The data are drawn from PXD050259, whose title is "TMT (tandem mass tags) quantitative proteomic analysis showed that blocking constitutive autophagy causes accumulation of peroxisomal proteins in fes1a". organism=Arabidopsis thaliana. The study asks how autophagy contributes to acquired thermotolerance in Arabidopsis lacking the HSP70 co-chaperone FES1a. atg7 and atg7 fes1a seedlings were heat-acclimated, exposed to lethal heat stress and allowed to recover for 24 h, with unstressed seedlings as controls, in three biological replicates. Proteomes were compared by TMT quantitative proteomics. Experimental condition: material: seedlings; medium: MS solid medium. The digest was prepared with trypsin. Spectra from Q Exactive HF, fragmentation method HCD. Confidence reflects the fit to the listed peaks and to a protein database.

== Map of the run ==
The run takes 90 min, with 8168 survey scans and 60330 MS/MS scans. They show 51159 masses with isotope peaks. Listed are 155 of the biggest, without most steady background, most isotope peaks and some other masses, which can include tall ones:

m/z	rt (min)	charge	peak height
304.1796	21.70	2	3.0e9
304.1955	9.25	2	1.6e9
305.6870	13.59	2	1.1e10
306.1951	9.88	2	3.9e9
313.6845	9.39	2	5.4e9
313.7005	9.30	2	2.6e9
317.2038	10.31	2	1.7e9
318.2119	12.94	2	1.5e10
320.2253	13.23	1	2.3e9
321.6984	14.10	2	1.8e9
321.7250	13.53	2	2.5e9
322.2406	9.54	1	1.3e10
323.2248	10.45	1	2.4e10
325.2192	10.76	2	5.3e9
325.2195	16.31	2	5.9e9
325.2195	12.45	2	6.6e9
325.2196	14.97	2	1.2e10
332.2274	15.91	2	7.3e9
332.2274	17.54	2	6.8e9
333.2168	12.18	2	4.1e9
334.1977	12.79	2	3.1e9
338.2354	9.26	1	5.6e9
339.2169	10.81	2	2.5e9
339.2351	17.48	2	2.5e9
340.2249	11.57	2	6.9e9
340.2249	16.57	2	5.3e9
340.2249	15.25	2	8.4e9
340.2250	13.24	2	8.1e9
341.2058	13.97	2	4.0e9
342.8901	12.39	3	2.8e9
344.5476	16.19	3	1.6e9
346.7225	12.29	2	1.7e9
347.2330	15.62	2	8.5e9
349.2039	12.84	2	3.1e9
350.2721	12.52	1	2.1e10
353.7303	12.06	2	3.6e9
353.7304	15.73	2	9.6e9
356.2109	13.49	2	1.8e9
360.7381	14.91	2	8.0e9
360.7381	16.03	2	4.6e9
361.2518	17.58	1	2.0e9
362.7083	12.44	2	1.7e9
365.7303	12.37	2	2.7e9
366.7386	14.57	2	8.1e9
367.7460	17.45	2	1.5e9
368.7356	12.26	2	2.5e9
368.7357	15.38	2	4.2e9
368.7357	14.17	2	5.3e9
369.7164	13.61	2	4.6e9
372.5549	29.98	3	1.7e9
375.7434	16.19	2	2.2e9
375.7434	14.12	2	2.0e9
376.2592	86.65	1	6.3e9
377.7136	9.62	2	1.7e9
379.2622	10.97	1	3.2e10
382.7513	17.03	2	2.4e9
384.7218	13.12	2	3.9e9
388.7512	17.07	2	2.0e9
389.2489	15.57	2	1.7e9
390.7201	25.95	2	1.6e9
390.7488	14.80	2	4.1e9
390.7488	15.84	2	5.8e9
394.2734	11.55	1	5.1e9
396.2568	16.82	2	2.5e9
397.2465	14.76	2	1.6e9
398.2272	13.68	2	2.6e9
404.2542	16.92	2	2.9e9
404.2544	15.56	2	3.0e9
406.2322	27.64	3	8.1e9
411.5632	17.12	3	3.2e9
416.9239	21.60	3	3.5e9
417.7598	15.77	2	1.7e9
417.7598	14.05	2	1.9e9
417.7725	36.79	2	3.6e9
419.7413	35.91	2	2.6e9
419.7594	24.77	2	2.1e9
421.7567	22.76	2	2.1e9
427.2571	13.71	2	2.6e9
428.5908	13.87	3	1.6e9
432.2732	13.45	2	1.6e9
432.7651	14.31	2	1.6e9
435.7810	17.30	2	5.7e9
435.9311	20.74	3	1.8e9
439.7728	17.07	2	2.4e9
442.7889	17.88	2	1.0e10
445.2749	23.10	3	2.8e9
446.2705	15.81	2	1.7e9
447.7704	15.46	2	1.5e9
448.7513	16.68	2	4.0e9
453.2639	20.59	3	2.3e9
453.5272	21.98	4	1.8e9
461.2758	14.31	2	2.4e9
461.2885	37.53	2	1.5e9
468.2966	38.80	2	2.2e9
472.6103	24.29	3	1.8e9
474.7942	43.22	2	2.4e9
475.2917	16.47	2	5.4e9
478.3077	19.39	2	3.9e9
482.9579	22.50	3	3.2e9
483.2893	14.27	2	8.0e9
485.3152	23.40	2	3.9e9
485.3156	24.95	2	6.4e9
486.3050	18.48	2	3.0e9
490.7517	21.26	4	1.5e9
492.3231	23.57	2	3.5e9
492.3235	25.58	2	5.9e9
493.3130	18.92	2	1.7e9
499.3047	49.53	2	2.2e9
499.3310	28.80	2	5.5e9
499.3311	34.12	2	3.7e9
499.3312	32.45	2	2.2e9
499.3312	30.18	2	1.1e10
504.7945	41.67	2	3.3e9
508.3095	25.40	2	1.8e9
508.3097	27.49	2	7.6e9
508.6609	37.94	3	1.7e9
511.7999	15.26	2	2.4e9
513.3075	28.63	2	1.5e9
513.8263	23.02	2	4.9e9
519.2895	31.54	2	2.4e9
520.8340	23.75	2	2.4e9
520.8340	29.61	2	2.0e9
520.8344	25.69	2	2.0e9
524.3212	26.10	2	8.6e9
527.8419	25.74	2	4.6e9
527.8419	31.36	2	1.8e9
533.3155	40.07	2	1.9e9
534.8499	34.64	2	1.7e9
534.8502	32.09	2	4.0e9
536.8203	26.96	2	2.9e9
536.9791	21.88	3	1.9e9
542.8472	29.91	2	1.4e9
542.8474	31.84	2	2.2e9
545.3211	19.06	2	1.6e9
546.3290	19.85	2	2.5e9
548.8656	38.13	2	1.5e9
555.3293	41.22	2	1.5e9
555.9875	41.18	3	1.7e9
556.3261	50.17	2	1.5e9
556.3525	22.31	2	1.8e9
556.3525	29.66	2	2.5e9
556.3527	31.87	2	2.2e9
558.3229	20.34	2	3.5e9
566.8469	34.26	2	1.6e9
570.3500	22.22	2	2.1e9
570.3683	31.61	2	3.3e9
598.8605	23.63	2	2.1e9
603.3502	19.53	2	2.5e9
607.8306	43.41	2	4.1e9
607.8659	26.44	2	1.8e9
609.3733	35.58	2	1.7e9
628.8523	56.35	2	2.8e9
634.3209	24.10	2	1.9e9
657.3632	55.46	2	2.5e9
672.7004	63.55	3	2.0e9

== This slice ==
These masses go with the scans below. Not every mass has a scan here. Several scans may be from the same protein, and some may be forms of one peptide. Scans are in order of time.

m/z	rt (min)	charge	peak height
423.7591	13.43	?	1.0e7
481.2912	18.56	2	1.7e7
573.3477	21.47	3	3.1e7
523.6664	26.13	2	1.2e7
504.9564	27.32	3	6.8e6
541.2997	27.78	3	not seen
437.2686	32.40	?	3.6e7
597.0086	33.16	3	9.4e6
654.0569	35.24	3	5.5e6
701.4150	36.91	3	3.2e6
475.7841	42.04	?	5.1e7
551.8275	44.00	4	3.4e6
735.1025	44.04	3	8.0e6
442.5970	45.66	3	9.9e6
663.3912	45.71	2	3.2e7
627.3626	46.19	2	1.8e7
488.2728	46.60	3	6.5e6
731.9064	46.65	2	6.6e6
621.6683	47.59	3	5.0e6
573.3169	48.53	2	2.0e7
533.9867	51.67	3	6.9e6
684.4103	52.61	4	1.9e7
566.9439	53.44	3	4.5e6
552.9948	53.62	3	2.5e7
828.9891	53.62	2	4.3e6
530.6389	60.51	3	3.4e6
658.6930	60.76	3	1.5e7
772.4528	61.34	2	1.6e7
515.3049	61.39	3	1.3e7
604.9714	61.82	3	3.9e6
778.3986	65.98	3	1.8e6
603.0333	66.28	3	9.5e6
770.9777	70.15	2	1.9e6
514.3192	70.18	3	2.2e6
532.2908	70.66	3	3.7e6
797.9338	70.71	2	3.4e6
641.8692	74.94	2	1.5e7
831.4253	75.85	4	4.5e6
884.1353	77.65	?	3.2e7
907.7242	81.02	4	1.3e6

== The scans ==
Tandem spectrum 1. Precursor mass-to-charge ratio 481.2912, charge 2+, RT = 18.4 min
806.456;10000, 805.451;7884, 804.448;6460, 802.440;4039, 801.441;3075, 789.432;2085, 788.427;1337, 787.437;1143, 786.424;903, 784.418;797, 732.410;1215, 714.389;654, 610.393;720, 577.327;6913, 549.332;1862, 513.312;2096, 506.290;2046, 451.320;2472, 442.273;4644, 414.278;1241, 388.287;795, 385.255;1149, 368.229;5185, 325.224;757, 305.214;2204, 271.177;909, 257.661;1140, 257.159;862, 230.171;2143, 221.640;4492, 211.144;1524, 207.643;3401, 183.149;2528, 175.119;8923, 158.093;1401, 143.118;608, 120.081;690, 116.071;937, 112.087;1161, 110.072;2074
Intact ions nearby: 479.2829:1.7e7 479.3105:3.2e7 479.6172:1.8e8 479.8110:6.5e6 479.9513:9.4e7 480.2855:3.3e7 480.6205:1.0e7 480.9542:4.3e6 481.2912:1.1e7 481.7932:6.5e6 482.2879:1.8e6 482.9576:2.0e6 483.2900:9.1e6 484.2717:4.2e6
Putative peptide: (+304.21)-GSGAPIR (prob. 95%)
From: F14J16.8 (Q9LG29)
Assigned peaks: 175.12 is y1; 385.26 is y3; 513.31 is y5; 257.16 is y5++; 506.29 is b3; 577.33 is b4; 158.09 is y1-NH3; 271.18 is y2-NH3; 368.23 is y3-NH3; 549.33 is a4; 112.09 is Imm-R-NH3; 305.21 is whole tag

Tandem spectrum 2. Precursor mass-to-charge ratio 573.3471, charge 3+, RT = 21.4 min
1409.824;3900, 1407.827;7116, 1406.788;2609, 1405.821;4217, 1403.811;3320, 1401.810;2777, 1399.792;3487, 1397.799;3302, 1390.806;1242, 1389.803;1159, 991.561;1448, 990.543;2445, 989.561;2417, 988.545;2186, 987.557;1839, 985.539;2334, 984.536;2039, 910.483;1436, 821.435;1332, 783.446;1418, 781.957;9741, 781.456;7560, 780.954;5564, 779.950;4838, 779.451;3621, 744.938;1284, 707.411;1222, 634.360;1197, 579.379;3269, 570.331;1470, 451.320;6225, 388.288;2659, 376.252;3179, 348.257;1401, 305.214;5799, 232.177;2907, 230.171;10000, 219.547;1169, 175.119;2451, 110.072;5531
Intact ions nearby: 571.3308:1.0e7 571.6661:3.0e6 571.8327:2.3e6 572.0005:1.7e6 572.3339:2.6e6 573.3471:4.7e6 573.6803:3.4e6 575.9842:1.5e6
Putative peptide: (+304.21)-AK(+304.21)SEDQK(+304.21) (prob. 90%)
From: tRNA-dihydrouridine(47) synthase [NAD(P)(+)]-like (At4g38890, Q9T0J6)
Assigned peaks: 451.32 is y1; 579.38 is y2; 910.48 is y5; 376.25 is b1; 570.33 is b5++; 634.36 is b6++; 348.26 is a1; 305.21 is whole tag

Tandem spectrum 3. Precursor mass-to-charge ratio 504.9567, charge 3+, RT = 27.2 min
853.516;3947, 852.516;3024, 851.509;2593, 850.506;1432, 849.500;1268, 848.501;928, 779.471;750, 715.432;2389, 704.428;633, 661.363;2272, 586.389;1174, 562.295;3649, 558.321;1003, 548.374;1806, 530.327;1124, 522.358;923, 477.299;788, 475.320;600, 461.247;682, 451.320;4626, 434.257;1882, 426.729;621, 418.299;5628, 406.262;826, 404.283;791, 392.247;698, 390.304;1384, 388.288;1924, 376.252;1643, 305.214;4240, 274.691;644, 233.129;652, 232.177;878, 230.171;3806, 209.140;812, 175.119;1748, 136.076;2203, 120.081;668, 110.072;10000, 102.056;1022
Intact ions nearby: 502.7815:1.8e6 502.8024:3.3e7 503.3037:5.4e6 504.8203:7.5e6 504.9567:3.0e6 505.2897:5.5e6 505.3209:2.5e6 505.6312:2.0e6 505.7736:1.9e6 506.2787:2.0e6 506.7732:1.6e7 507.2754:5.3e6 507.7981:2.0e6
Putative peptide: (+304.21)-IPAEHVTATNR (prob. 90%)
From: hypothetical protein (AT9943_LOCUS18664, A0A7G2F6T4)
Assigned peaks: 175.12 is y1; 461.25 is y4; 562.30 is y5; 661.36 is y6; 418.30 is b1; 586.39 is b3; 715.43 is b4; 390.30 is a1; 102.06 is Imm-E; 110.07 is Imm-H; 305.21 is whole tag

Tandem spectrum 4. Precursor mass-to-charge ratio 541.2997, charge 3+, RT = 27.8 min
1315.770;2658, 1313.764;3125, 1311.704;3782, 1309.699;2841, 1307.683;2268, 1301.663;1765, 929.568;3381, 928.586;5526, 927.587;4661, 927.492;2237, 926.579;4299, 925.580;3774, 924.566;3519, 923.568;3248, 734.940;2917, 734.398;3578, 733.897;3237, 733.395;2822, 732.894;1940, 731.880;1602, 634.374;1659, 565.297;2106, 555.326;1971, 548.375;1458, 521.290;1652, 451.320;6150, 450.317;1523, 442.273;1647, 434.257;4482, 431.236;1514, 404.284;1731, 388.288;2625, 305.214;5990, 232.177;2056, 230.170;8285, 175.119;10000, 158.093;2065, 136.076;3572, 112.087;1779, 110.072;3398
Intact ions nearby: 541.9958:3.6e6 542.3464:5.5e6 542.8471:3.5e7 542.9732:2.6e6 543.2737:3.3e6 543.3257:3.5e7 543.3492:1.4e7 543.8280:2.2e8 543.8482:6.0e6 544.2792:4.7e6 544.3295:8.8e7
Putative peptide: (+304.21)-EMYGETK(+304.21)R (prob. 90%)
From: hypothetical protein (AT9943_LOCUS18664, A0A7G2F6T4)
Assigned peaks: 175.12 is y1; 434.26 is b1; 565.30 is b2; 158.09 is y1-NH3; 112.09 is Imm-R-NH3; 136.08 is Imm-Y; 305.21 is whole tag

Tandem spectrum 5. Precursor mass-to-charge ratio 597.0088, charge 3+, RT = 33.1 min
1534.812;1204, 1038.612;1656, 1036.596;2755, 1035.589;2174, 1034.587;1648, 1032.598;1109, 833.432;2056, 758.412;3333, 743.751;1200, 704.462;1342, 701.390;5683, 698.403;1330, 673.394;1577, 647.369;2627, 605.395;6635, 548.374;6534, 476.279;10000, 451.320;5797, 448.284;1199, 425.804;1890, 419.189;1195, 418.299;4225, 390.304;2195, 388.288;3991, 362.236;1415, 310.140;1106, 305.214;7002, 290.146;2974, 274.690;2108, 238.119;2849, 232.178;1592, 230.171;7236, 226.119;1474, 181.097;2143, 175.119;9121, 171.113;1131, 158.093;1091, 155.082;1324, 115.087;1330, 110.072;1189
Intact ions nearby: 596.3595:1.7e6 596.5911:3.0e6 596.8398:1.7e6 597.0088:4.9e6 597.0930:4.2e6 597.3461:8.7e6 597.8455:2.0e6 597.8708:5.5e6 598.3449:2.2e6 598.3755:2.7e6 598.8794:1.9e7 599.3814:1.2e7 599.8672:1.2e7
Putative peptide: (+304.21)-GNPQGPTEVGPK(+304.21) (prob. 99%)
From: hypothetical protein (AT9943_LOCUS18664, A0A7G2F6T4)
Assigned peaks: 451.32 is y1; 548.37 is y2; 274.69 is y2++; 605.40 is y3; 704.46 is y4; 362.24 is b1; 476.28 is b2; 701.39 is b4; 758.41 is b5; 448.28 is a2; 673.39 is a4; 305.21 is whole tag

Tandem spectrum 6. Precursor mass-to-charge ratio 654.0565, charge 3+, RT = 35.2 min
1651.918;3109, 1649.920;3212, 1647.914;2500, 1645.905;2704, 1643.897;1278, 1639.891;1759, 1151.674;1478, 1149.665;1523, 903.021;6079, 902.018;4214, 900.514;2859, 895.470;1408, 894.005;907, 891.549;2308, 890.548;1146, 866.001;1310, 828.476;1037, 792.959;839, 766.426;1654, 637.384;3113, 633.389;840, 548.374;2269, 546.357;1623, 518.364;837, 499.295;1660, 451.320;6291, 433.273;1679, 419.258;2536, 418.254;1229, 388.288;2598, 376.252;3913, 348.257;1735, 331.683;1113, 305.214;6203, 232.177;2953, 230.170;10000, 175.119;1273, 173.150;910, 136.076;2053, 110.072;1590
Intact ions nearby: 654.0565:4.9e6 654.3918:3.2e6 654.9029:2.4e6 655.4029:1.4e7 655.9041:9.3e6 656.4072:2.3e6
Putative peptide: (+304.21)-AGLSK(+304.21)EEGEK(+304.21) (prob. 99%)
From: hypothetical protein (AT9943_LOCUS5114, A0A7G2E5D7)
Assigned peaks: 451.32 is y1; 637.38 is y3; 766.43 is y4; 895.47 is y5; 792.96 is y9++; 376.25 is b1; 433.27 is b2; 546.36 is b3; 633.39 is b4; 348.26 is a1; 518.36 is a3; 305.21 is whole tag

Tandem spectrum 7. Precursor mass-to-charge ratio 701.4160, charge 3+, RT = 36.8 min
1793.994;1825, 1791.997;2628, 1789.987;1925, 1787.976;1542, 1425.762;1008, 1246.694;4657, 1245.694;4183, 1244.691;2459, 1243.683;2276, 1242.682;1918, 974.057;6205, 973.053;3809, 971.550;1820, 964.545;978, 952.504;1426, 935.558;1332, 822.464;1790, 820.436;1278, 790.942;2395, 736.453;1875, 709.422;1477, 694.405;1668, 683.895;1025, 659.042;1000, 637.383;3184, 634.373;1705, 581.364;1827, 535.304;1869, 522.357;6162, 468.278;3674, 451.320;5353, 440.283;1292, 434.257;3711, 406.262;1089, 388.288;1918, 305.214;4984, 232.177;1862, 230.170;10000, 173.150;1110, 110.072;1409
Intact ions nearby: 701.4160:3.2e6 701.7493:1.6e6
Putative peptide: (+304.21)-ETVGENK(+304.21)VDAK(+304.21) (prob. 99%)
From: hypothetical protein (AT9943_LOCUS18664, A0A7G2F6T4)
Assigned peaks: 451.32 is y1; 522.36 is y2; 637.38 is y3; 736.45 is y4; 434.26 is b1; 535.30 is b2; 634.37 is b3; 820.44 is b5; 683.90 is b7++; 790.94 is b9++; 406.26 is a1; 305.21 is whole tag

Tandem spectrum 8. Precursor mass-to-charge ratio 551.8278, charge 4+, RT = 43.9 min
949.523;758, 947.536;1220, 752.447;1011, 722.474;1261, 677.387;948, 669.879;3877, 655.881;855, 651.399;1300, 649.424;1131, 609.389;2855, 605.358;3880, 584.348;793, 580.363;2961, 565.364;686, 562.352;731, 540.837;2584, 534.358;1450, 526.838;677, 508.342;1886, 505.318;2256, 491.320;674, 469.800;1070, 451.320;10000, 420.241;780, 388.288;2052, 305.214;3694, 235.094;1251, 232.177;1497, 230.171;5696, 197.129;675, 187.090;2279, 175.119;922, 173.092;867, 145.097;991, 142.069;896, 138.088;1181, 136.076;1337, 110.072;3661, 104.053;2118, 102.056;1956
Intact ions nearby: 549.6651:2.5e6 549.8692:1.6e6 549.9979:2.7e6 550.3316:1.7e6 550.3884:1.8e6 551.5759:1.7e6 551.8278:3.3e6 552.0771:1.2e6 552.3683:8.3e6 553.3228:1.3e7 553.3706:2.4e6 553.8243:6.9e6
Putative peptide: (+304.21)-K(+304.21)SNAAEEITAEK(+304.21) picked at isotope +1 (prob. 99%)
From: tRNA-dihydrouridine(47) synthase [NAD(P)(+)]-like (At4g38890, Q9T0J6)
Assigned peaks: 451.32 is y1; 580.36 is y2; 651.40 is y3; 752.45 is y4; 469.80 is b3++; 505.32 is b4++; 540.84 is b5++; 605.36 is b6++; 669.88 is b7++; 562.35 is y2-H2O; 102.06 is Imm-E; 305.21 is whole tag

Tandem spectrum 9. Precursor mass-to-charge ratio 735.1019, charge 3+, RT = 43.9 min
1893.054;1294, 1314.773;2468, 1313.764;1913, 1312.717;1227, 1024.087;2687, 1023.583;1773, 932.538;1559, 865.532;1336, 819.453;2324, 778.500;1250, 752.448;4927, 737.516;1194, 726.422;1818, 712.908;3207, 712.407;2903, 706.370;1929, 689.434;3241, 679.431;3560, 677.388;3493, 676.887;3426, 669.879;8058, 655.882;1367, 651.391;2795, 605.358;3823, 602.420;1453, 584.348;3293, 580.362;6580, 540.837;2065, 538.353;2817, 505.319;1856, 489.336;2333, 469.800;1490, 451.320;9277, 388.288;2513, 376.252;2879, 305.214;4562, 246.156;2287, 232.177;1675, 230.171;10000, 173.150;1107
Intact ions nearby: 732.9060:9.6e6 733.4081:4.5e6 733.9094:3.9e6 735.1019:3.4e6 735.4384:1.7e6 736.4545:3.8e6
Putative peptide: (+304.21)-K(+304.21)SNAAEEITAEK(+304.21) (prob. 90%)
From: tRNA-dihydrouridine(47) synthase [NAD(P)(+)]-like (At4g38890, Q9T0J6)
Assigned peaks: 451.32 is y1; 580.36 is y2; 752.45 is y4; 865.53 is y5; 737.52 is b1; 469.80 is b3++; 505.32 is b4++; 540.84 is b5++; 605.36 is b6++; 669.88 is b7++; 726.42 is b8++; 305.21 is whole tag

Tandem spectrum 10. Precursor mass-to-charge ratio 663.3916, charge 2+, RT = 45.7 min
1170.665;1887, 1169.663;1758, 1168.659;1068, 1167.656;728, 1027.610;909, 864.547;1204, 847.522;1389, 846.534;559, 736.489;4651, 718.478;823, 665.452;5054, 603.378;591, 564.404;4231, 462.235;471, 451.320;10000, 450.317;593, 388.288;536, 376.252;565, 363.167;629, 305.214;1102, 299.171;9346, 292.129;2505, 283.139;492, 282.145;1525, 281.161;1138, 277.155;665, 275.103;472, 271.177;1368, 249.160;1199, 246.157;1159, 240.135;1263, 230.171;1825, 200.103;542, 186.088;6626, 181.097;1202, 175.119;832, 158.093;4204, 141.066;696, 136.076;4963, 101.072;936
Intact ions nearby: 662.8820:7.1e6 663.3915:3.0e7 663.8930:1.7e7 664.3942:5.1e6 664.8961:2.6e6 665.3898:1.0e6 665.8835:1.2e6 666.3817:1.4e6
Putative peptide: NALYQATIK(+304.21) (prob. 99%)
From: 26S proteasome non-ATPase regulatory subunit 6 homolog (RPN7, Q93Y35)
Assigned peaks: 451.32 is y1; 564.40 is y2; 665.45 is y3; 736.49 is y4; 864.55 is y5; 1027.61 is y6; 186.09 is b2; 299.17 is b3; 462.24 is b4; 718.48 is y4-H2O; 846.53 is y5-H2O; 847.52 is y5-NH3; 281.16 is b3-H2O; 282.15 is b3-NH3; 158.09 is a2; 271.18 is a3; 200.10 is int. QA; 249.16 is int. LY-CO; 277.16 is int. LY; 292.13 is int. YQ; 363.17 is int. YQA; 101.07 is Imm-Q; 136.08 is Imm-Y; 305.21 is whole tag

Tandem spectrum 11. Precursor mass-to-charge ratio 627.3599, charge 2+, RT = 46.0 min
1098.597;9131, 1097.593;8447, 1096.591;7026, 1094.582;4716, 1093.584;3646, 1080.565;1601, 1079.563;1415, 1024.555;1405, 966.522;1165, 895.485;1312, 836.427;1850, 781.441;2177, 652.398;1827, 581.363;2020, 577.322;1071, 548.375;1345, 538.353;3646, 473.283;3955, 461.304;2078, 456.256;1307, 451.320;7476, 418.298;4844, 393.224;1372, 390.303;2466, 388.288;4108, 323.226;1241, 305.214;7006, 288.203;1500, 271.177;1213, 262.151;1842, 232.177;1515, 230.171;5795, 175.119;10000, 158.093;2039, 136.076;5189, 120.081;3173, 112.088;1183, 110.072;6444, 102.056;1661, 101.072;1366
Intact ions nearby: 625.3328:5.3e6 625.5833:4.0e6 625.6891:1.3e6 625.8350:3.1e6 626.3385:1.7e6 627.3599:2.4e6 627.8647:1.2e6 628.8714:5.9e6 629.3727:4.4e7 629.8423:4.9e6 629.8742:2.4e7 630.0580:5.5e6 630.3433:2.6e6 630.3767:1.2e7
Putative peptide: (+304.21)-IYAENAIR (prob. 99%)
From: ESCRT-related protein CHMP1A (CHMP1A, Q8LE58) (or a close relative)
Assigned peaks: 175.12 is y1; 288.20 is y2; 473.28 is y4; 836.43 is y7; 418.30 is b1; 581.36 is b2; 652.40 is b3; 781.44 is b4; 895.49 is b5; 966.52 is b6; 158.09 is y1-NH3; 271.18 is y2-NH3; 456.26 is y4-NH3; 390.30 is a1; 102.06 is Imm-E; 112.09 is Imm-R-NH3; 136.08 is Imm-Y; 305.21 is whole tag

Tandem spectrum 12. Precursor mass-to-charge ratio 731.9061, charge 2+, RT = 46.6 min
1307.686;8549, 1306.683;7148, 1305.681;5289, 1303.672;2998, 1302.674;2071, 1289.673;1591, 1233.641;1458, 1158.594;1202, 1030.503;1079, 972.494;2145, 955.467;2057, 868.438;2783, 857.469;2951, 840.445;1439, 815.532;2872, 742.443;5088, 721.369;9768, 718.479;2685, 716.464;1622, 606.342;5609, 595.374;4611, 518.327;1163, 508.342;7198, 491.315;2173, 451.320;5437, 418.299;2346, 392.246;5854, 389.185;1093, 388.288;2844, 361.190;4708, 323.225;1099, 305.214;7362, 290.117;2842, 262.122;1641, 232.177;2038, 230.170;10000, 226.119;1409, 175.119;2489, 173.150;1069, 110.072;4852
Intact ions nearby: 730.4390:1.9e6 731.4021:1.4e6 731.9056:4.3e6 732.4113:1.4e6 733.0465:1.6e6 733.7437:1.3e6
Putative peptide: (+304.21)-SVDDFSGK(+304.21) (prob. 99%)
From: hypothetical protein (AT9943_LOCUS18664, A0A7G2F6T4)
Assigned peaks: 451.32 is y1; 508.34 is y2; 595.37 is y3; 742.44 is y4; 857.47 is y5; 972.49 is y6; 392.25 is b1; 491.32 is b2; 606.34 is b3; 721.37 is b4; 868.44 is b5; 955.47 is b6; 840.45 is y5-NH3; 305.21 is whole tag

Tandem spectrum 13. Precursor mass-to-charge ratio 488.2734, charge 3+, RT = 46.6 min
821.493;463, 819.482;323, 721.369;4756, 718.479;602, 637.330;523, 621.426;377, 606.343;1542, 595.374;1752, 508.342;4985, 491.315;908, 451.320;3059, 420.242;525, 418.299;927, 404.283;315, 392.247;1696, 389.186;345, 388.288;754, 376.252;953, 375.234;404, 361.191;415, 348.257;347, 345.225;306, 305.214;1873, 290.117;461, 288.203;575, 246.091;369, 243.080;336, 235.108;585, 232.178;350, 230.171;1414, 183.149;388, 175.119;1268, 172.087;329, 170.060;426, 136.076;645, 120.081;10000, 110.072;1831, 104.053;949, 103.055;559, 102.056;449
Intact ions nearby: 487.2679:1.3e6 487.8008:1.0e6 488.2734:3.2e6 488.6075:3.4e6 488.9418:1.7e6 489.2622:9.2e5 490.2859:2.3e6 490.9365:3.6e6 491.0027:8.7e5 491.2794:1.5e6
The same neutral mass as scan 12, at another charge and at about the same time. Shared peaks include scan 12's b1, b2, b3, b4, y1, y2 and y3.
Putative peptide: (+304.21)-SVDDFSGK(+304.21) (prob. 99%)
From: hypothetical protein (AT9943_LOCUS18664, A0A7G2F6T4)
Assigned peaks: 451.32 is y1; 508.34 is y2; 595.37 is y3; 392.25 is b1; 491.32 is b2; 606.34 is b3; 721.37 is b4; 235.11 is int. FS; 120.08 is Imm-F; 305.21 is whole tag

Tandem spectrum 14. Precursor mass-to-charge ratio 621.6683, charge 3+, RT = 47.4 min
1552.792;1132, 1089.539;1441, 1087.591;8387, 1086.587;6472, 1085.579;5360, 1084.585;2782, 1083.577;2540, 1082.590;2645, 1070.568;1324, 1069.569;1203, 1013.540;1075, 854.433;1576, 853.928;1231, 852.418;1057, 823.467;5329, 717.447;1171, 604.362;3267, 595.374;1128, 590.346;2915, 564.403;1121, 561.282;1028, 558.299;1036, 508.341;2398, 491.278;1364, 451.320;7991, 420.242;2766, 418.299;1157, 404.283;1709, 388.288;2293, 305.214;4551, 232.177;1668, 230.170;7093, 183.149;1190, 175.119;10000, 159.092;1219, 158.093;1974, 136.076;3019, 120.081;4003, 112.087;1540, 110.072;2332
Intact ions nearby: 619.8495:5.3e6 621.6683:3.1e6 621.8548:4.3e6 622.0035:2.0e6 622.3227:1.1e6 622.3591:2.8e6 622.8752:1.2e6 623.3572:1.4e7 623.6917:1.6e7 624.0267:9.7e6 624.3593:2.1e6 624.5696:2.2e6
Putative peptide: (+304.21)-FERPGDDFSGK(+304.21) (prob. 90%)
From: hypothetical protein (AT9943_LOCUS18664, A0A7G2F6T4)
Assigned peaks: 451.32 is y1; 508.34 is y2; 595.37 is y3; 561.28 is b7++; 112.09 is Imm-R-NH3; 120.08 is Imm-F; 305.21 is whole tag

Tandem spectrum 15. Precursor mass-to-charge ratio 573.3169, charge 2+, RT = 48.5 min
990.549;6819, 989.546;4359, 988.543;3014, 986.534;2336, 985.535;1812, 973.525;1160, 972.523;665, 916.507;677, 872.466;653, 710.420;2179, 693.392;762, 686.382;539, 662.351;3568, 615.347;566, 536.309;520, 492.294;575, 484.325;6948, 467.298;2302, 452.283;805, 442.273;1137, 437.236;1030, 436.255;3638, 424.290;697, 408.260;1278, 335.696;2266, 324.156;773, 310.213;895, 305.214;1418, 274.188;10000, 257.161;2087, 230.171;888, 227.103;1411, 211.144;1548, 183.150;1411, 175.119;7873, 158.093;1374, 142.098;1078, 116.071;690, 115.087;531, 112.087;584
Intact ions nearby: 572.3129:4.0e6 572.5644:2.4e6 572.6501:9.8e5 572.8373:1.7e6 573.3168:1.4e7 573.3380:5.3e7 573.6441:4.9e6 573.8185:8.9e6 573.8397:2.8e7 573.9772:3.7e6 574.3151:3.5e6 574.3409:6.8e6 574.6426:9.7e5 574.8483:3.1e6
Putative peptide: (+304.21)-FYAADVR (prob. 95%)
From: Probable glycerol-3-phosphate acyltransferase 8 (GPAT8, Q5XF03) (or a close relative)
Assigned peaks: 175.12 is y1; 274.19 is y2; 452.28 is b1; 615.35 is b2; 686.38 is b3; 158.09 is y1-NH3; 257.16 is y2-NH3; 424.29 is a1; 112.09 is Imm-R-NH3; 305.21 is whole tag

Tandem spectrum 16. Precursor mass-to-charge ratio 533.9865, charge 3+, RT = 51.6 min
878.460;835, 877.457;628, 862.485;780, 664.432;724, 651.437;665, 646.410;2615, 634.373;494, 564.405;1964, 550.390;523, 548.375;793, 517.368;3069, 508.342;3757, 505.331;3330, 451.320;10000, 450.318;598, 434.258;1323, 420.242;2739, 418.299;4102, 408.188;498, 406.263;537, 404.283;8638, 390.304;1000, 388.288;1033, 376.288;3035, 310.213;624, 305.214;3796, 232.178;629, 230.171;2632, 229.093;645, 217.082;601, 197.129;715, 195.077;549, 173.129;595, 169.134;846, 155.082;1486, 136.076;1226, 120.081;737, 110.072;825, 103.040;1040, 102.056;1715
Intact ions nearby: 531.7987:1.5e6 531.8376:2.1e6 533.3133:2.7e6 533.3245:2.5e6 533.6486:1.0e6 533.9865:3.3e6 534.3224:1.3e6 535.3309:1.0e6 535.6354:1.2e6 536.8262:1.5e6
Putative peptide: (+304.21)-IVETDSSLK(+304.21) (prob. 99%)
From: tRNA-dihydrouridine(47) synthase [NAD(P)(+)]-like (At4g38890, Q9T0J6)
Assigned peaks: 451.32 is y1; 564.41 is y2; 651.44 is y3; 418.30 is b1; 517.37 is b2; 646.41 is b3; 862.49 is b5; 390.30 is a1; 102.06 is Imm-E; 305.21 is whole tag

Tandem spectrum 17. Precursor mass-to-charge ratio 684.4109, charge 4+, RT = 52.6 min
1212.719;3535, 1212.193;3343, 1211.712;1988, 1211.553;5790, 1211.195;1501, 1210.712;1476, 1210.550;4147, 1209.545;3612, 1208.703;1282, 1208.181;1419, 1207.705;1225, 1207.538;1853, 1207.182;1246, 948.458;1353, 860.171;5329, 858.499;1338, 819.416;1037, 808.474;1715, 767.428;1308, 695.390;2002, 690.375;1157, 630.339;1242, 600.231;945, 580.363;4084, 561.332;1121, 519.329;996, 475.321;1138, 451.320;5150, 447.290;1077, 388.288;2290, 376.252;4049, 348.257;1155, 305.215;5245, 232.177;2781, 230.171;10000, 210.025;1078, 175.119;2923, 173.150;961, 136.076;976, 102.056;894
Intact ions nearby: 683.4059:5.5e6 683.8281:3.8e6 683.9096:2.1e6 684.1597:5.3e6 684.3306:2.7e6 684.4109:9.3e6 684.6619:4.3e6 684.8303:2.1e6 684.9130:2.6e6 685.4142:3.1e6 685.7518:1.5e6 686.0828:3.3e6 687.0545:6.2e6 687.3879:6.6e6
Putative peptide: (+304.21)-AANEEELK(+304.21)K(+304.21)LDEK(+304.21) picked at isotope +1 (prob. 99%)
From: 26S proteasome non-ATPase regulatory subunit 6 homolog (RPN7, Q93Y35)
Assigned peaks: 451.32 is y1; 580.36 is y2; 695.39 is y3; 808.47 is y4; 376.25 is b1; 447.29 is b2; 561.33 is b3; 690.38 is b4; 819.42 is b5; 948.46 is b6; 348.26 is a1; 102.06 is Imm-E; 305.22 is whole tag

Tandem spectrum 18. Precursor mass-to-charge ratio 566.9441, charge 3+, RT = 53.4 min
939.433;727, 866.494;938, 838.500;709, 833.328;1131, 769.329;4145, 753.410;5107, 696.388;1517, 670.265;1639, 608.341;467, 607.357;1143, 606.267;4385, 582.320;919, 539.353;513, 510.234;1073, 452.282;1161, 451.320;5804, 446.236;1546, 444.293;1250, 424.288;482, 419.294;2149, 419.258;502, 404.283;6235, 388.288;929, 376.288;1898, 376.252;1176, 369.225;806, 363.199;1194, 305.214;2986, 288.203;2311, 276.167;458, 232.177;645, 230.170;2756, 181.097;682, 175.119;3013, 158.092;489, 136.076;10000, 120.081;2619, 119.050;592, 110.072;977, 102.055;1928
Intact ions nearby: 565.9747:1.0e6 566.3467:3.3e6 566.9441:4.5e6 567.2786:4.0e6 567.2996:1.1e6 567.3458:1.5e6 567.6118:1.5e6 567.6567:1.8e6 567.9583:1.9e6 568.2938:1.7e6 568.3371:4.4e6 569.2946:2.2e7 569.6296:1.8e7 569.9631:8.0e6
Putative peptide: (+304.21)-VYEGLYC(+57.02)M(+15.99)STR (prob. 99%)
From: 26S proteasome non-ATPase regulatory subunit 6 homolog (RPN7, Q93Y35)
Assigned peaks: 175.12 is y1; 276.17 is y2; 363.20 is y3; 510.23 is y4; 670.27 is y5; 833.33 is y6; 404.28 is b1; 696.39 is b3; 753.41 is b4; 866.49 is b5; 158.09 is y1-NH3; 446.24 is y4-CH4SO; 606.27 is y5-CH4SO; 769.33 is y6-CH4SO; 939.43 is y8-CH4SO; 376.29 is a1; 539.35 is a2; 838.50 is a5; 102.06 is Imm-E; 136.08 is Imm-Y; 305.21 is whole tag

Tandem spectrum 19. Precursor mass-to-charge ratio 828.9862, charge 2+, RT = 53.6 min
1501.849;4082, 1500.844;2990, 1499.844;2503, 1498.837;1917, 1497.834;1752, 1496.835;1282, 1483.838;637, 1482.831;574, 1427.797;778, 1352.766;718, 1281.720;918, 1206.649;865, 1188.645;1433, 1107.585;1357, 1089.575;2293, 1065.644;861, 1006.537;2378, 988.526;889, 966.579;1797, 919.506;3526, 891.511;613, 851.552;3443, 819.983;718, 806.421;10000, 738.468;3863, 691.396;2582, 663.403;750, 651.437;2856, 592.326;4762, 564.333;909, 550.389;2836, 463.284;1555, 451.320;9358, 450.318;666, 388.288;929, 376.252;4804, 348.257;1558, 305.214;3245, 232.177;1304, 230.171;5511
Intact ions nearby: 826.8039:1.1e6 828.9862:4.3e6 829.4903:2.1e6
Putative peptide: (+304.21)-ASEVDLSTVK(+304.21) (prob. 99%)
From: Fatty acid amide hydrolase (FAAH, Q7XJJ7)
Assigned peaks: 451.32 is y1; 550.39 is y2; 651.44 is y3; 738.47 is y4; 851.55 is y5; 966.58 is y6; 1065.64 is y7; 1281.72 is y9; 376.25 is b1; 463.28 is b2; 592.33 is b3; 691.40 is b4; 806.42 is b5; 919.51 is b6; 1006.54 is b7; 1107.59 is b8; 1206.65 is b9; 988.53 is b7-H2O; 1089.58 is b8-H2O; 1188.65 is b9-H2O; 348.26 is a1; 564.33 is a3; 663.40 is a4; 891.51 is a6; 819.98 is prec-H2O++; 305.21 is whole tag

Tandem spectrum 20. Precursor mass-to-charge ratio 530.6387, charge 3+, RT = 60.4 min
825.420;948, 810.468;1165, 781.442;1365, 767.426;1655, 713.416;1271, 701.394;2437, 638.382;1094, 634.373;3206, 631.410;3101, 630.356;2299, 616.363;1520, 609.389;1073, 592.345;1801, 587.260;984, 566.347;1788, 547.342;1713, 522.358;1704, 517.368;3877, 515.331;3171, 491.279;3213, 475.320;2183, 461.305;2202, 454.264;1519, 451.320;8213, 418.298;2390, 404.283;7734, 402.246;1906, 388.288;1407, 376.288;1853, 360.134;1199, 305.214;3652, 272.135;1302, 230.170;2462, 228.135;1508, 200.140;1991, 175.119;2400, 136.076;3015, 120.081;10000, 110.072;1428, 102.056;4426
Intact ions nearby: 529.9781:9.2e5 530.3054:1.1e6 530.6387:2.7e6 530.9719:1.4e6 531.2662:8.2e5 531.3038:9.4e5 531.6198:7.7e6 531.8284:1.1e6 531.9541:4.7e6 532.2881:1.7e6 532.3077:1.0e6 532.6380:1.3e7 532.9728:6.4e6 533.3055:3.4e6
Putative peptide: (+304.21)-LESFEASAK(+304.21) (prob. 95%)
From: hypothetical protein (AT9943_LOCUS5114, A0A7G2E5D7)
Assigned peaks: 451.32 is y1; 522.36 is y2; 609.39 is y3; 418.30 is b1; 547.34 is b2; 634.37 is b3; 781.44 is b4; 616.36 is b3-H2O; 102.06 is Imm-E; 120.08 is Imm-F; 305.21 is whole tag

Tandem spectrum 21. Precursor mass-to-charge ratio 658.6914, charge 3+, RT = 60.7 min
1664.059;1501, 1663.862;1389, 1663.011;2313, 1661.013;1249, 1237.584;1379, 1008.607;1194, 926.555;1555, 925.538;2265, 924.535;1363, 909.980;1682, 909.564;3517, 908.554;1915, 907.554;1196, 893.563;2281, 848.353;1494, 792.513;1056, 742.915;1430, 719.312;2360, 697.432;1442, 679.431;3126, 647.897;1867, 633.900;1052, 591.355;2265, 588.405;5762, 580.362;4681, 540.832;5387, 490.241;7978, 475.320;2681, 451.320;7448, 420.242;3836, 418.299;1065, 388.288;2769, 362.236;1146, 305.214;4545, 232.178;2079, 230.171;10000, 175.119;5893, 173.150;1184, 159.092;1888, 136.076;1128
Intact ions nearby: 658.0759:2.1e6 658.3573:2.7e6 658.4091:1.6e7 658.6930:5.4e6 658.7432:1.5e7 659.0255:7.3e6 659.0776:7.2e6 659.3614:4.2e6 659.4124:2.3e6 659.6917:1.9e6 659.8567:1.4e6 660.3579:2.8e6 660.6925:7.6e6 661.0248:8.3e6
Putative peptide: (+304.21)-K(+304.21)LFEEGGDWER (prob. 90%)
From: 26S proteasome non-ATPase regulatory subunit 6 homolog (RPN7, Q93Y35)
Assigned peaks: 175.12 is y1; 490.24 is y3; 719.31 is y6; 848.35 is y7; 742.92 is b8++; 159.09 is Imm-W; 305.21 is whole tag

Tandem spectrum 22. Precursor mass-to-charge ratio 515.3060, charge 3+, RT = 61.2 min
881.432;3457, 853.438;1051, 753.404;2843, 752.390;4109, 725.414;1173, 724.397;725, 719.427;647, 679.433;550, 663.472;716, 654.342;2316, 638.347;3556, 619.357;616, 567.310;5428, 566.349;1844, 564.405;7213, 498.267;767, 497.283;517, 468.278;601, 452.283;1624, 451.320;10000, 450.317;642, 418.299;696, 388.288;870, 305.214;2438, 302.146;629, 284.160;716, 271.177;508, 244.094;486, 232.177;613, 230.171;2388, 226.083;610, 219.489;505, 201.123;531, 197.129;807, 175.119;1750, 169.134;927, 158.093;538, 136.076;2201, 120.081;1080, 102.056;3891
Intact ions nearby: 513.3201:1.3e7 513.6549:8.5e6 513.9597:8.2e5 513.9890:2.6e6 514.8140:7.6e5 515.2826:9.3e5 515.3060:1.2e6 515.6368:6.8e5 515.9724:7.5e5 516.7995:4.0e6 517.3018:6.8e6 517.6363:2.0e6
Putative peptide: (+304.21)-FDANEVIK(+304.21) (prob. 99%)
From: Fatty acid amide hydrolase (FAAH, Q7XJJ7)
Assigned peaks: 451.32 is y1; 564.41 is y2; 663.47 is y3; 452.28 is b1; 567.31 is b2; 638.35 is b3; 752.39 is b4; 881.43 is b5; 724.40 is a4; 853.44 is a5; 226.08 is int. NE-H2O; 244.09 is int. NE; 102.06 is Imm-E; 120.08 is Imm-F; 305.21 is whole tag

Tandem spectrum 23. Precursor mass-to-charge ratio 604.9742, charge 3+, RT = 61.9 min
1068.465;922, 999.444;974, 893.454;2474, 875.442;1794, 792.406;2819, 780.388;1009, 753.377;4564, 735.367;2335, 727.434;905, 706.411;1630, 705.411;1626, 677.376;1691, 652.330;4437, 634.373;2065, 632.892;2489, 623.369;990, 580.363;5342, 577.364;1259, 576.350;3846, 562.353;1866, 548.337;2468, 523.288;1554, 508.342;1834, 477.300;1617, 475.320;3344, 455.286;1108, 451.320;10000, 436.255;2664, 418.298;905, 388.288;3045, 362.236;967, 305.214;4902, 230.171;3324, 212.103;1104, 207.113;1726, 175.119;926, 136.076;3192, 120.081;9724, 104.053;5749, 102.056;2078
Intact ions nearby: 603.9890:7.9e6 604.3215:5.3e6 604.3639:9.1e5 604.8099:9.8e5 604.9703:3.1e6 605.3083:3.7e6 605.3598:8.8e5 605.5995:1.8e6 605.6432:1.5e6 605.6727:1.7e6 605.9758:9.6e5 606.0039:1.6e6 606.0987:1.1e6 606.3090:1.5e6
Putative peptide: (+304.21)-MSETMDSFEK(+304.21) (prob. 99%)
From: ESCRT-related protein CHMP1A (CHMP1A, Q8LE58) (or a close relative)
Assigned peaks: 451.32 is y1; 580.36 is y2; 727.43 is y3; 436.26 is b1; 523.29 is b2; 652.33 is b3; 753.38 is b4; 999.44 is b6; 562.35 is y2-H2O; 735.37 is b4-H2O; 1068.47 is b7-H2O; 102.06 is Imm-E; 104.05 is Imm-M; 120.08 is Imm-F; 305.21 is whole tag

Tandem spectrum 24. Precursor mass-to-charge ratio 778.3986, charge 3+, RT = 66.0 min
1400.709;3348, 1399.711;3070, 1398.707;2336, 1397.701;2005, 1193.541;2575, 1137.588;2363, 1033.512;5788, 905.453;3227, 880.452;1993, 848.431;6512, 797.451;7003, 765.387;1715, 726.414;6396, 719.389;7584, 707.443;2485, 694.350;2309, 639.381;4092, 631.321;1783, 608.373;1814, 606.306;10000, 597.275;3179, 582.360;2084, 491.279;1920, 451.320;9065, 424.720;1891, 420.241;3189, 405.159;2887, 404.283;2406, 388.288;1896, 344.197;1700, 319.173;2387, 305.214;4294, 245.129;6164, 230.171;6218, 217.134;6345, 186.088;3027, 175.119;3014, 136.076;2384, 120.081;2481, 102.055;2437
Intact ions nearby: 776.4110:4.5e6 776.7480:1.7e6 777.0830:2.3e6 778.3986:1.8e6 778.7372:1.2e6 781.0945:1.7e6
Putative peptide: (+304.21)-ADDIEGQC(+57.02)PFVASGMK(+304.21) (prob. 99%)
From: tRNA-dihydrouridine(47) synthase [NAD(P)(+)]-like (At4g38890, Q9T0J6)
Assigned peaks: 451.32 is y1; 582.36 is y2; 639.38 is y3; 726.41 is y4; 797.45 is y5; 491.28 is b2; 606.31 is b3; 719.39 is b4; 848.43 is b5; 905.45 is b6; 1033.51 is b7; 1193.54 is b8; 186.09 is int. GQ; 217.13 is int. PF-CO; 245.13 is int. PF; 344.20 is int. PFV; 405.16 is int. C(+57.02)PF; 102.06 is Imm-E; 120.08 is Imm-F; 305.21 is whole tag

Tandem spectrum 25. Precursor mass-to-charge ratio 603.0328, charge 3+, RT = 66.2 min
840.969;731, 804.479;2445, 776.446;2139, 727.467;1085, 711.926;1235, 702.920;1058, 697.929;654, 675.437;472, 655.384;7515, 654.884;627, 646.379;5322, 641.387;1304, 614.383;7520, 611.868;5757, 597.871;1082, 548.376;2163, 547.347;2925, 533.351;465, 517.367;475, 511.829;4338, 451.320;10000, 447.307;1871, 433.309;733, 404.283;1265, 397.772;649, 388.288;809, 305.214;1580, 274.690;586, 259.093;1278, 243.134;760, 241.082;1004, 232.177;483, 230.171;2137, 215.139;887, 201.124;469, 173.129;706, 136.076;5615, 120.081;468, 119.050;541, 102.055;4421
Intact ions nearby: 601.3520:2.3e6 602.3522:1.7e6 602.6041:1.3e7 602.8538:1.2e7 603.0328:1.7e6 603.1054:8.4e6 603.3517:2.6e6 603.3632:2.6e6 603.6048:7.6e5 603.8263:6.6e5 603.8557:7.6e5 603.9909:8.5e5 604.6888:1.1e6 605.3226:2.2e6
Putative peptide: (+304.21)-VLGTEIEVNPK(+304.21) (prob. 99%)
From: Probable glycerol-3-phosphate acyltransferase 8 (GPAT8, Q5XF03) (or a close relative)
Assigned peaks: 451.32 is y1; 548.38 is y2; 274.69 is y2++; 404.28 is b1; 517.37 is b2; 675.44 is b4; 804.48 is b5; 433.31 is y1-H2O; 102.06 is Imm-E; 305.21 is whole tag

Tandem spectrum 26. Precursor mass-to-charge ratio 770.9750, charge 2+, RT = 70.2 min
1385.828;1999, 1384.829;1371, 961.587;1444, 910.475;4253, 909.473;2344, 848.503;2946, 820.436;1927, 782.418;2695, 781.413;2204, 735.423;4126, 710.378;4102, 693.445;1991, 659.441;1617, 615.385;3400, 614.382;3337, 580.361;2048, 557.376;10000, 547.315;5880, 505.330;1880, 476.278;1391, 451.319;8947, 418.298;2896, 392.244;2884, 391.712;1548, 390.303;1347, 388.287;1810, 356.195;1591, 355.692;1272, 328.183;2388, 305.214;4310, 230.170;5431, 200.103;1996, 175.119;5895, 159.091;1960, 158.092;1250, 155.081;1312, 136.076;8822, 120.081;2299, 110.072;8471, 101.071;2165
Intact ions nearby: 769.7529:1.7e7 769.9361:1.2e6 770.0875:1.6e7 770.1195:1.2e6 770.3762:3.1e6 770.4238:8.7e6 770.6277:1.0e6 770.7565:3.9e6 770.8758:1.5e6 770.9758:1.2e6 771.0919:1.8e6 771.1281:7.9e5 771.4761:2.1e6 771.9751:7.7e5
Putative peptide: (+304.21)-SITEIIEK(+304.21) (prob. 99%)
From: PWWP domain-containing protein 3 (PDP3, Q9FNE4)
Assigned peaks: 451.32 is y1; 580.36 is y2; 693.45 is y3; 392.24 is b1; 505.33 is b2; 735.42 is b4; 848.50 is b5; 961.59 is b6; 305.21 is whole tag

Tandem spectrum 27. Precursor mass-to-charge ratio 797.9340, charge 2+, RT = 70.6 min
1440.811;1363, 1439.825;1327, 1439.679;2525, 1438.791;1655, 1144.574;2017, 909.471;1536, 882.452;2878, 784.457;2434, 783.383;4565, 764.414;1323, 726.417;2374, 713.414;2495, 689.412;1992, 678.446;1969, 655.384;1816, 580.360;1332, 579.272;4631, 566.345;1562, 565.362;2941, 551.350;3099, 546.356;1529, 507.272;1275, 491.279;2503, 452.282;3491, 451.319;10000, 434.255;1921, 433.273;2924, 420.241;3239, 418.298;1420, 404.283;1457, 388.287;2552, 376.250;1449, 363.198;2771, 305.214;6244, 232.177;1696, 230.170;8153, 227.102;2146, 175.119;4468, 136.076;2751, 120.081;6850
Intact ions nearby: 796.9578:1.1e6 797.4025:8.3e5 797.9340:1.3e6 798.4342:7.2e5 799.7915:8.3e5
Putative peptide: (+304.21)-DSFEVFDK(+304.21) (prob. 99%)
From: Probable glycerol-3-phosphate acyltransferase 8 (GPAT8, Q5XF03) (or a close relative)
Assigned peaks: 451.32 is y1; 566.35 is y2; 713.41 is y3; 420.24 is b1; 507.27 is b2; 783.38 is b4; 882.45 is b5; 120.08 is Imm-F; 305.21 is whole tag

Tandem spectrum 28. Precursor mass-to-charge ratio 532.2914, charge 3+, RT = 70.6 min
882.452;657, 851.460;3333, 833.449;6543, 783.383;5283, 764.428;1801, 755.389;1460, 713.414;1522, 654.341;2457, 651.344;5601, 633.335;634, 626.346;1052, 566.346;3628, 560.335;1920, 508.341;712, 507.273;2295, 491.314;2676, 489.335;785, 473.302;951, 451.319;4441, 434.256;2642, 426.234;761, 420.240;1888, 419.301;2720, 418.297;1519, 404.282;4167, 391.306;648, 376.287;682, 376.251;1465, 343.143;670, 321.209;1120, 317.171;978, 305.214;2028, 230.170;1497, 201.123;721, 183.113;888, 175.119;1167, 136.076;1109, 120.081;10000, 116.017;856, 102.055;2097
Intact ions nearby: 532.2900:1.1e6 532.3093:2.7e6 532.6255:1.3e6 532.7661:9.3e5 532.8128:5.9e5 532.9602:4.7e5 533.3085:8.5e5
Same neutral mass as scan 27, at another charge and at about the same time. Recurring here: that scan's b1, b2, b4, b5, y1, y2 and y3.
Putative peptide: (+304.21)-DSFEVFDK(+304.21) (prob. 99%)
From: Probable glycerol-3-phosphate acyltransferase 8 (GPAT8, Q5XF03) (or a close relative)
Assigned peaks: 451.32 is y1; 566.35 is y2; 713.41 is y3; 420.24 is b1; 507.27 is b2; 654.34 is b3; 783.38 is b4; 882.45 is b5; 626.35 is a3; 755.39 is a4; 102.06 is Imm-E; 120.08 is Imm-F; 305.21 is whole tag

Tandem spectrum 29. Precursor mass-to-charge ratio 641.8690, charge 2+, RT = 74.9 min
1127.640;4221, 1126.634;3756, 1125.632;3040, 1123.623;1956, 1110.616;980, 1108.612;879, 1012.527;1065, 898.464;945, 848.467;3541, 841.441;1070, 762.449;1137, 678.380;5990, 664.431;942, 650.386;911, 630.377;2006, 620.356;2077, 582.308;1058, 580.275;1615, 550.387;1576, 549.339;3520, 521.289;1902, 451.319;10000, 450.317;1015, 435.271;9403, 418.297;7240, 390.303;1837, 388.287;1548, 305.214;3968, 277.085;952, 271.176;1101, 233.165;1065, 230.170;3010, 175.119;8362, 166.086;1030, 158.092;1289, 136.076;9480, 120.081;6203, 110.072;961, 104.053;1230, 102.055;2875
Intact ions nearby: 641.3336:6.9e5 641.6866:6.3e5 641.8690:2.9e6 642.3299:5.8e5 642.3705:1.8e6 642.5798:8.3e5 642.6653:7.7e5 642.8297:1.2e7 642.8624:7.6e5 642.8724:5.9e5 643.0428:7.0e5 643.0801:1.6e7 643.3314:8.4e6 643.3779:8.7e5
Putative peptide: (+304.21)-SEVLDFIR (prob. 98%)
From: 26S proteasome non-ATPase regulatory subunit 6 homolog (RPN7, Q93Y35)
Assigned peaks: 175.12 is y1; 435.27 is y3; 762.45 is y6; 521.29 is b2; 620.36 is b3; 848.47 is b5; 1108.61 is b7; 158.09 is y1-NH3; 271.18 is y2-NH3; 102.06 is Imm-E; 120.08 is Imm-F; 305.21 is whole tag
Probably co-isolated: (+304.21)-LMEYGNM(+15.99)LVM(+15.99)EQENVK(+304.21) (4+), giving 451.32 is y1; 549.34 is b2; 550.39 is y2; 664.43 is y3; 678.38 is b3; 841.44 is b4; 898.46 is b5

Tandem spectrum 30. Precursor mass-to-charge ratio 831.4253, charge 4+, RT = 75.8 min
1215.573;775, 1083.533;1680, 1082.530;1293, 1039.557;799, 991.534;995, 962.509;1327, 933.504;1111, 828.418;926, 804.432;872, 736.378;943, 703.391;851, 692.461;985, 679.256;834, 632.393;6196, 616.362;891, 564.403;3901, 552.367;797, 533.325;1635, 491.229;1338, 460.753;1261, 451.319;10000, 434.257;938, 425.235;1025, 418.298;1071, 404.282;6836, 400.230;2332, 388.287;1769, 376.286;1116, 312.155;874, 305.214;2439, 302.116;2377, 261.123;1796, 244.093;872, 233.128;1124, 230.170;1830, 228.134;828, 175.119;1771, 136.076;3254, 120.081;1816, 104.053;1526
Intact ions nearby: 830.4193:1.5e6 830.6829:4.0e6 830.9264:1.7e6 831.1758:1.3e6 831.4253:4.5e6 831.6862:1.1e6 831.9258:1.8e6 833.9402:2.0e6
Putative peptide: unknown

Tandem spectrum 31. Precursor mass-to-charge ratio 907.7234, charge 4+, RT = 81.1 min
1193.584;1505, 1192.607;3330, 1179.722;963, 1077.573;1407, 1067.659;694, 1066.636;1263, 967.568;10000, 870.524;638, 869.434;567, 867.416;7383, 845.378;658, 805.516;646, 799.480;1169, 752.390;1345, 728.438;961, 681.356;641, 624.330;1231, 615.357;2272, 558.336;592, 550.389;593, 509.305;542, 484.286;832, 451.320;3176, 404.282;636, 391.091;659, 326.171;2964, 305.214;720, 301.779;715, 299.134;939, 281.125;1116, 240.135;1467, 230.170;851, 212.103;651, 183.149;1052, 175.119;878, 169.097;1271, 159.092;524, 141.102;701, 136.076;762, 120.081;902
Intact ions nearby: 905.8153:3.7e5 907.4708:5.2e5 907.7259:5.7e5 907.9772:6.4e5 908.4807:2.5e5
Putative peptide: (+304.21)-GFDGADPIDPNSILVEDC(+57.02)DILVPAALGGVINR picked at isotope +1 (prob. 80%); alternatively (+304.21)-GFDGADPIDPN(+0.98)SILVEDC(+57.02)DILVPAALGGVINR (prob. 10%)
Deamidation and a 13C precursor both add about 1 Da.
From: Glutamate dehydrogenase 1 (GDH1, Q43314)
Assigned peaks, taking the likeliest candidate: 175.12 is y1; 558.34 is y5; 615.36 is y6; 728.44 is y7; 799.48 is y8; 870.52 is y9; 967.57 is y10; 484.29 is y10++; 1066.64 is y11; 1179.72 is y12; 509.31 is b2; 624.33 is b3; 681.36 is b4; 752.39 is b5; 867.42 is b6; 141.10 is int. PA-CO; 169.10 is int. PA; 212.10 is int. PN; 240.14 is int. PAA; 281.13 is int. PNS-H2O; 299.13 is int. PNS; 326.17 is int. DPI; 391.09 is int. DC(+57.02)D; 120.08 is Imm-F; 305.21 is whole tag

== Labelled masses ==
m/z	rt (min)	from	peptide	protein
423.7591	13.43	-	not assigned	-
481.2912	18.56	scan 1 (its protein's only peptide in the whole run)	(+304.21)-GSGAPIR	F14J16.8 (Q9LG29) (rests on one peptide)
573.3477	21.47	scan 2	(+304.21)-AK(+304.21)SEDQK(+304.21)	At4g38890
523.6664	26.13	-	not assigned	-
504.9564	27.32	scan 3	(+304.21)-IPAEHVTATNR	hypothetical protein (A0A7G2F6T4)
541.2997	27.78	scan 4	(+304.21)-EMYGETK(+304.21)R	hypothetical protein (A0A7G2F6T4)
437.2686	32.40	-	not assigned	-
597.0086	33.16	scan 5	(+304.21)-GNPQGPTEVGPK(+304.21)	hypothetical protein (A0A7G2F6T4)
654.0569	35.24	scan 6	(+304.21)-AGLSK(+304.21)EEGEK(+304.21)	hypothetical protein (A0A7G2E5D7)
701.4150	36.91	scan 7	(+304.21)-ETVGENK(+304.21)VDAK(+304.21)	hypothetical protein (A0A7G2F6T4)
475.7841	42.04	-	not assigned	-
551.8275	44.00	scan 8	(+304.21)-K(+304.21)SNAAEEITAEK(+304.21) picked at isotope +1	At4g38890
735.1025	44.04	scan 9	(+304.21)-K(+304.21)SNAAEEITAEK(+304.21)	At4g38890
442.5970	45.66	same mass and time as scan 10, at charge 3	NALYQATIK(+304.21)	RPN7
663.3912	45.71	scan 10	NALYQATIK(+304.21)	RPN7
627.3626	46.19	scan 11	(+304.21)-IYAENAIR	CHMP1A (or a close relative)
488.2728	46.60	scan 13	(+304.21)-SVDDFSGK(+304.21)	hypothetical protein (A0A7G2F6T4)
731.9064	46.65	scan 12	(+304.21)-SVDDFSGK(+304.21)	hypothetical protein (A0A7G2F6T4)
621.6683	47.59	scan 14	(+304.21)-FERPGDDFSGK(+304.21)	hypothetical protein (A0A7G2F6T4)
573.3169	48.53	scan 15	(+304.21)-FYAADVR	GPAT8 (or a close relative)
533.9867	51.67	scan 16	(+304.21)-IVETDSSLK(+304.21)	At4g38890
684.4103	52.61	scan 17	(+304.21)-AANEEELK(+304.21)K(+304.21)LDEK(+304.21) picked at isotope +1	RPN7
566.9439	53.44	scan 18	(+304.21)-VYEGLYC(+57.02)M(+15.99)STR	RPN7
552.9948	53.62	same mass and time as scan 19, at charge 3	(+304.21)-ASEVDLSTVK(+304.21)	FAAH
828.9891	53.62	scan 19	(+304.21)-ASEVDLSTVK(+304.21)	FAAH
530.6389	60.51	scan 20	(+304.21)-LESFEASAK(+304.21)	hypothetical protein (A0A7G2E5D7)
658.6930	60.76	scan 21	(+304.21)-K(+304.21)LFEEGGDWER	RPN7
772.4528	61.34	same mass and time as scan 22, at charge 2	(+304.21)-FDANEVIK(+304.21)	FAAH
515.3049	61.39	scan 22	(+304.21)-FDANEVIK(+304.21)	FAAH
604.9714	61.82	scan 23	(+304.21)-MSETMDSFEK(+304.21)	CHMP1A (or a close relative)
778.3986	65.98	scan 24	(+304.21)-ADDIEGQC(+57.02)PFVASGMK(+304.21)	At4g38890
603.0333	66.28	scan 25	(+304.21)-VLGTEIEVNPK(+304.21)	GPAT8 (or a close relative)
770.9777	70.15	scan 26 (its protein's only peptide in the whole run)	(+304.21)-SITEIIEK(+304.21)	PDP3 (rests on one peptide)
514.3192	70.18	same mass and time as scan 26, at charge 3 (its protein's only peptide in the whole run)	(+304.21)-SITEIIEK(+304.21)	PDP3 (rests on one peptide)
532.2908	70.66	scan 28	(+304.21)-DSFEVFDK(+304.21)	GPAT8 (or a close relative)
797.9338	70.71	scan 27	(+304.21)-DSFEVFDK(+304.21)	GPAT8 (or a close relative)
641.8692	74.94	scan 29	(+304.21)-SEVLDFIR	RPN7
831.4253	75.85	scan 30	not assigned	-
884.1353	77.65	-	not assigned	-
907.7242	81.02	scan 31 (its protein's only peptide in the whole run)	(+304.21)-GFDGADPIDPNSILVEDC(+57.02)DILVPAALGGVINR picked at isotope +1 (uncertain)	GDH1 (rests on one peptide)

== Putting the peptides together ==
- Scans 2, 8, 9, 16 and 24: 4 peptides of tRNA-dihydrouridine(47) synthase [NAD(P)(+)]-like (At4g38890, Q9T0J6). These scans cover residues 132-147, 211-222, 270-276 and 316-324 of its 691 residues.
- Scans 3, 4, 5, 7, 12, 13 and 14: 6 peptides of hypothetical protein (AT9943_LOCUS18664, A0A7G2F6T4). These scans cover residues 196-203, 216-223, 236-246, 312-323, 338-348 and 606-616 of its 966 residues.
- Scans 6 and 20: 2 peptides of hypothetical protein (AT9943_LOCUS5114, A0A7G2E5D7). These scans cover residues 494-502 and 533-542 of its 557 residues.
- Scans 10, 17, 18, 21 and 29: 5 peptides of 26S proteasome non-ATPase regulatory subunit 6 homolog (RPN7, Q93Y35). These scans cover residues 37-44, 73-85, 164-174, 180-190 and 361-369 of its 387 residues.
- Scans 11 and 23: 2 peptides of ESCRT-related protein CHMP1A (CHMP1A, Q8LE58). These scans cover residues 53-60 and 114-123 of its 203 residues. Each could also come from a close relative.
- Scans 15, 25, 27 and 28: 3 peptides of Probable glycerol-3-phosphate acyltransferase 8 (GPAT8, Q5XF03). These scans cover residues 105-111, 113-120 and 148-158 of its 500 residues. Each could also come from a close relative.
- Scans 19 and 22: 2 peptides of Fatty acid amide hydrolase (FAAH, Q7XJJ7). These scans cover residues 10-19 and 172-179 of its 607 residues.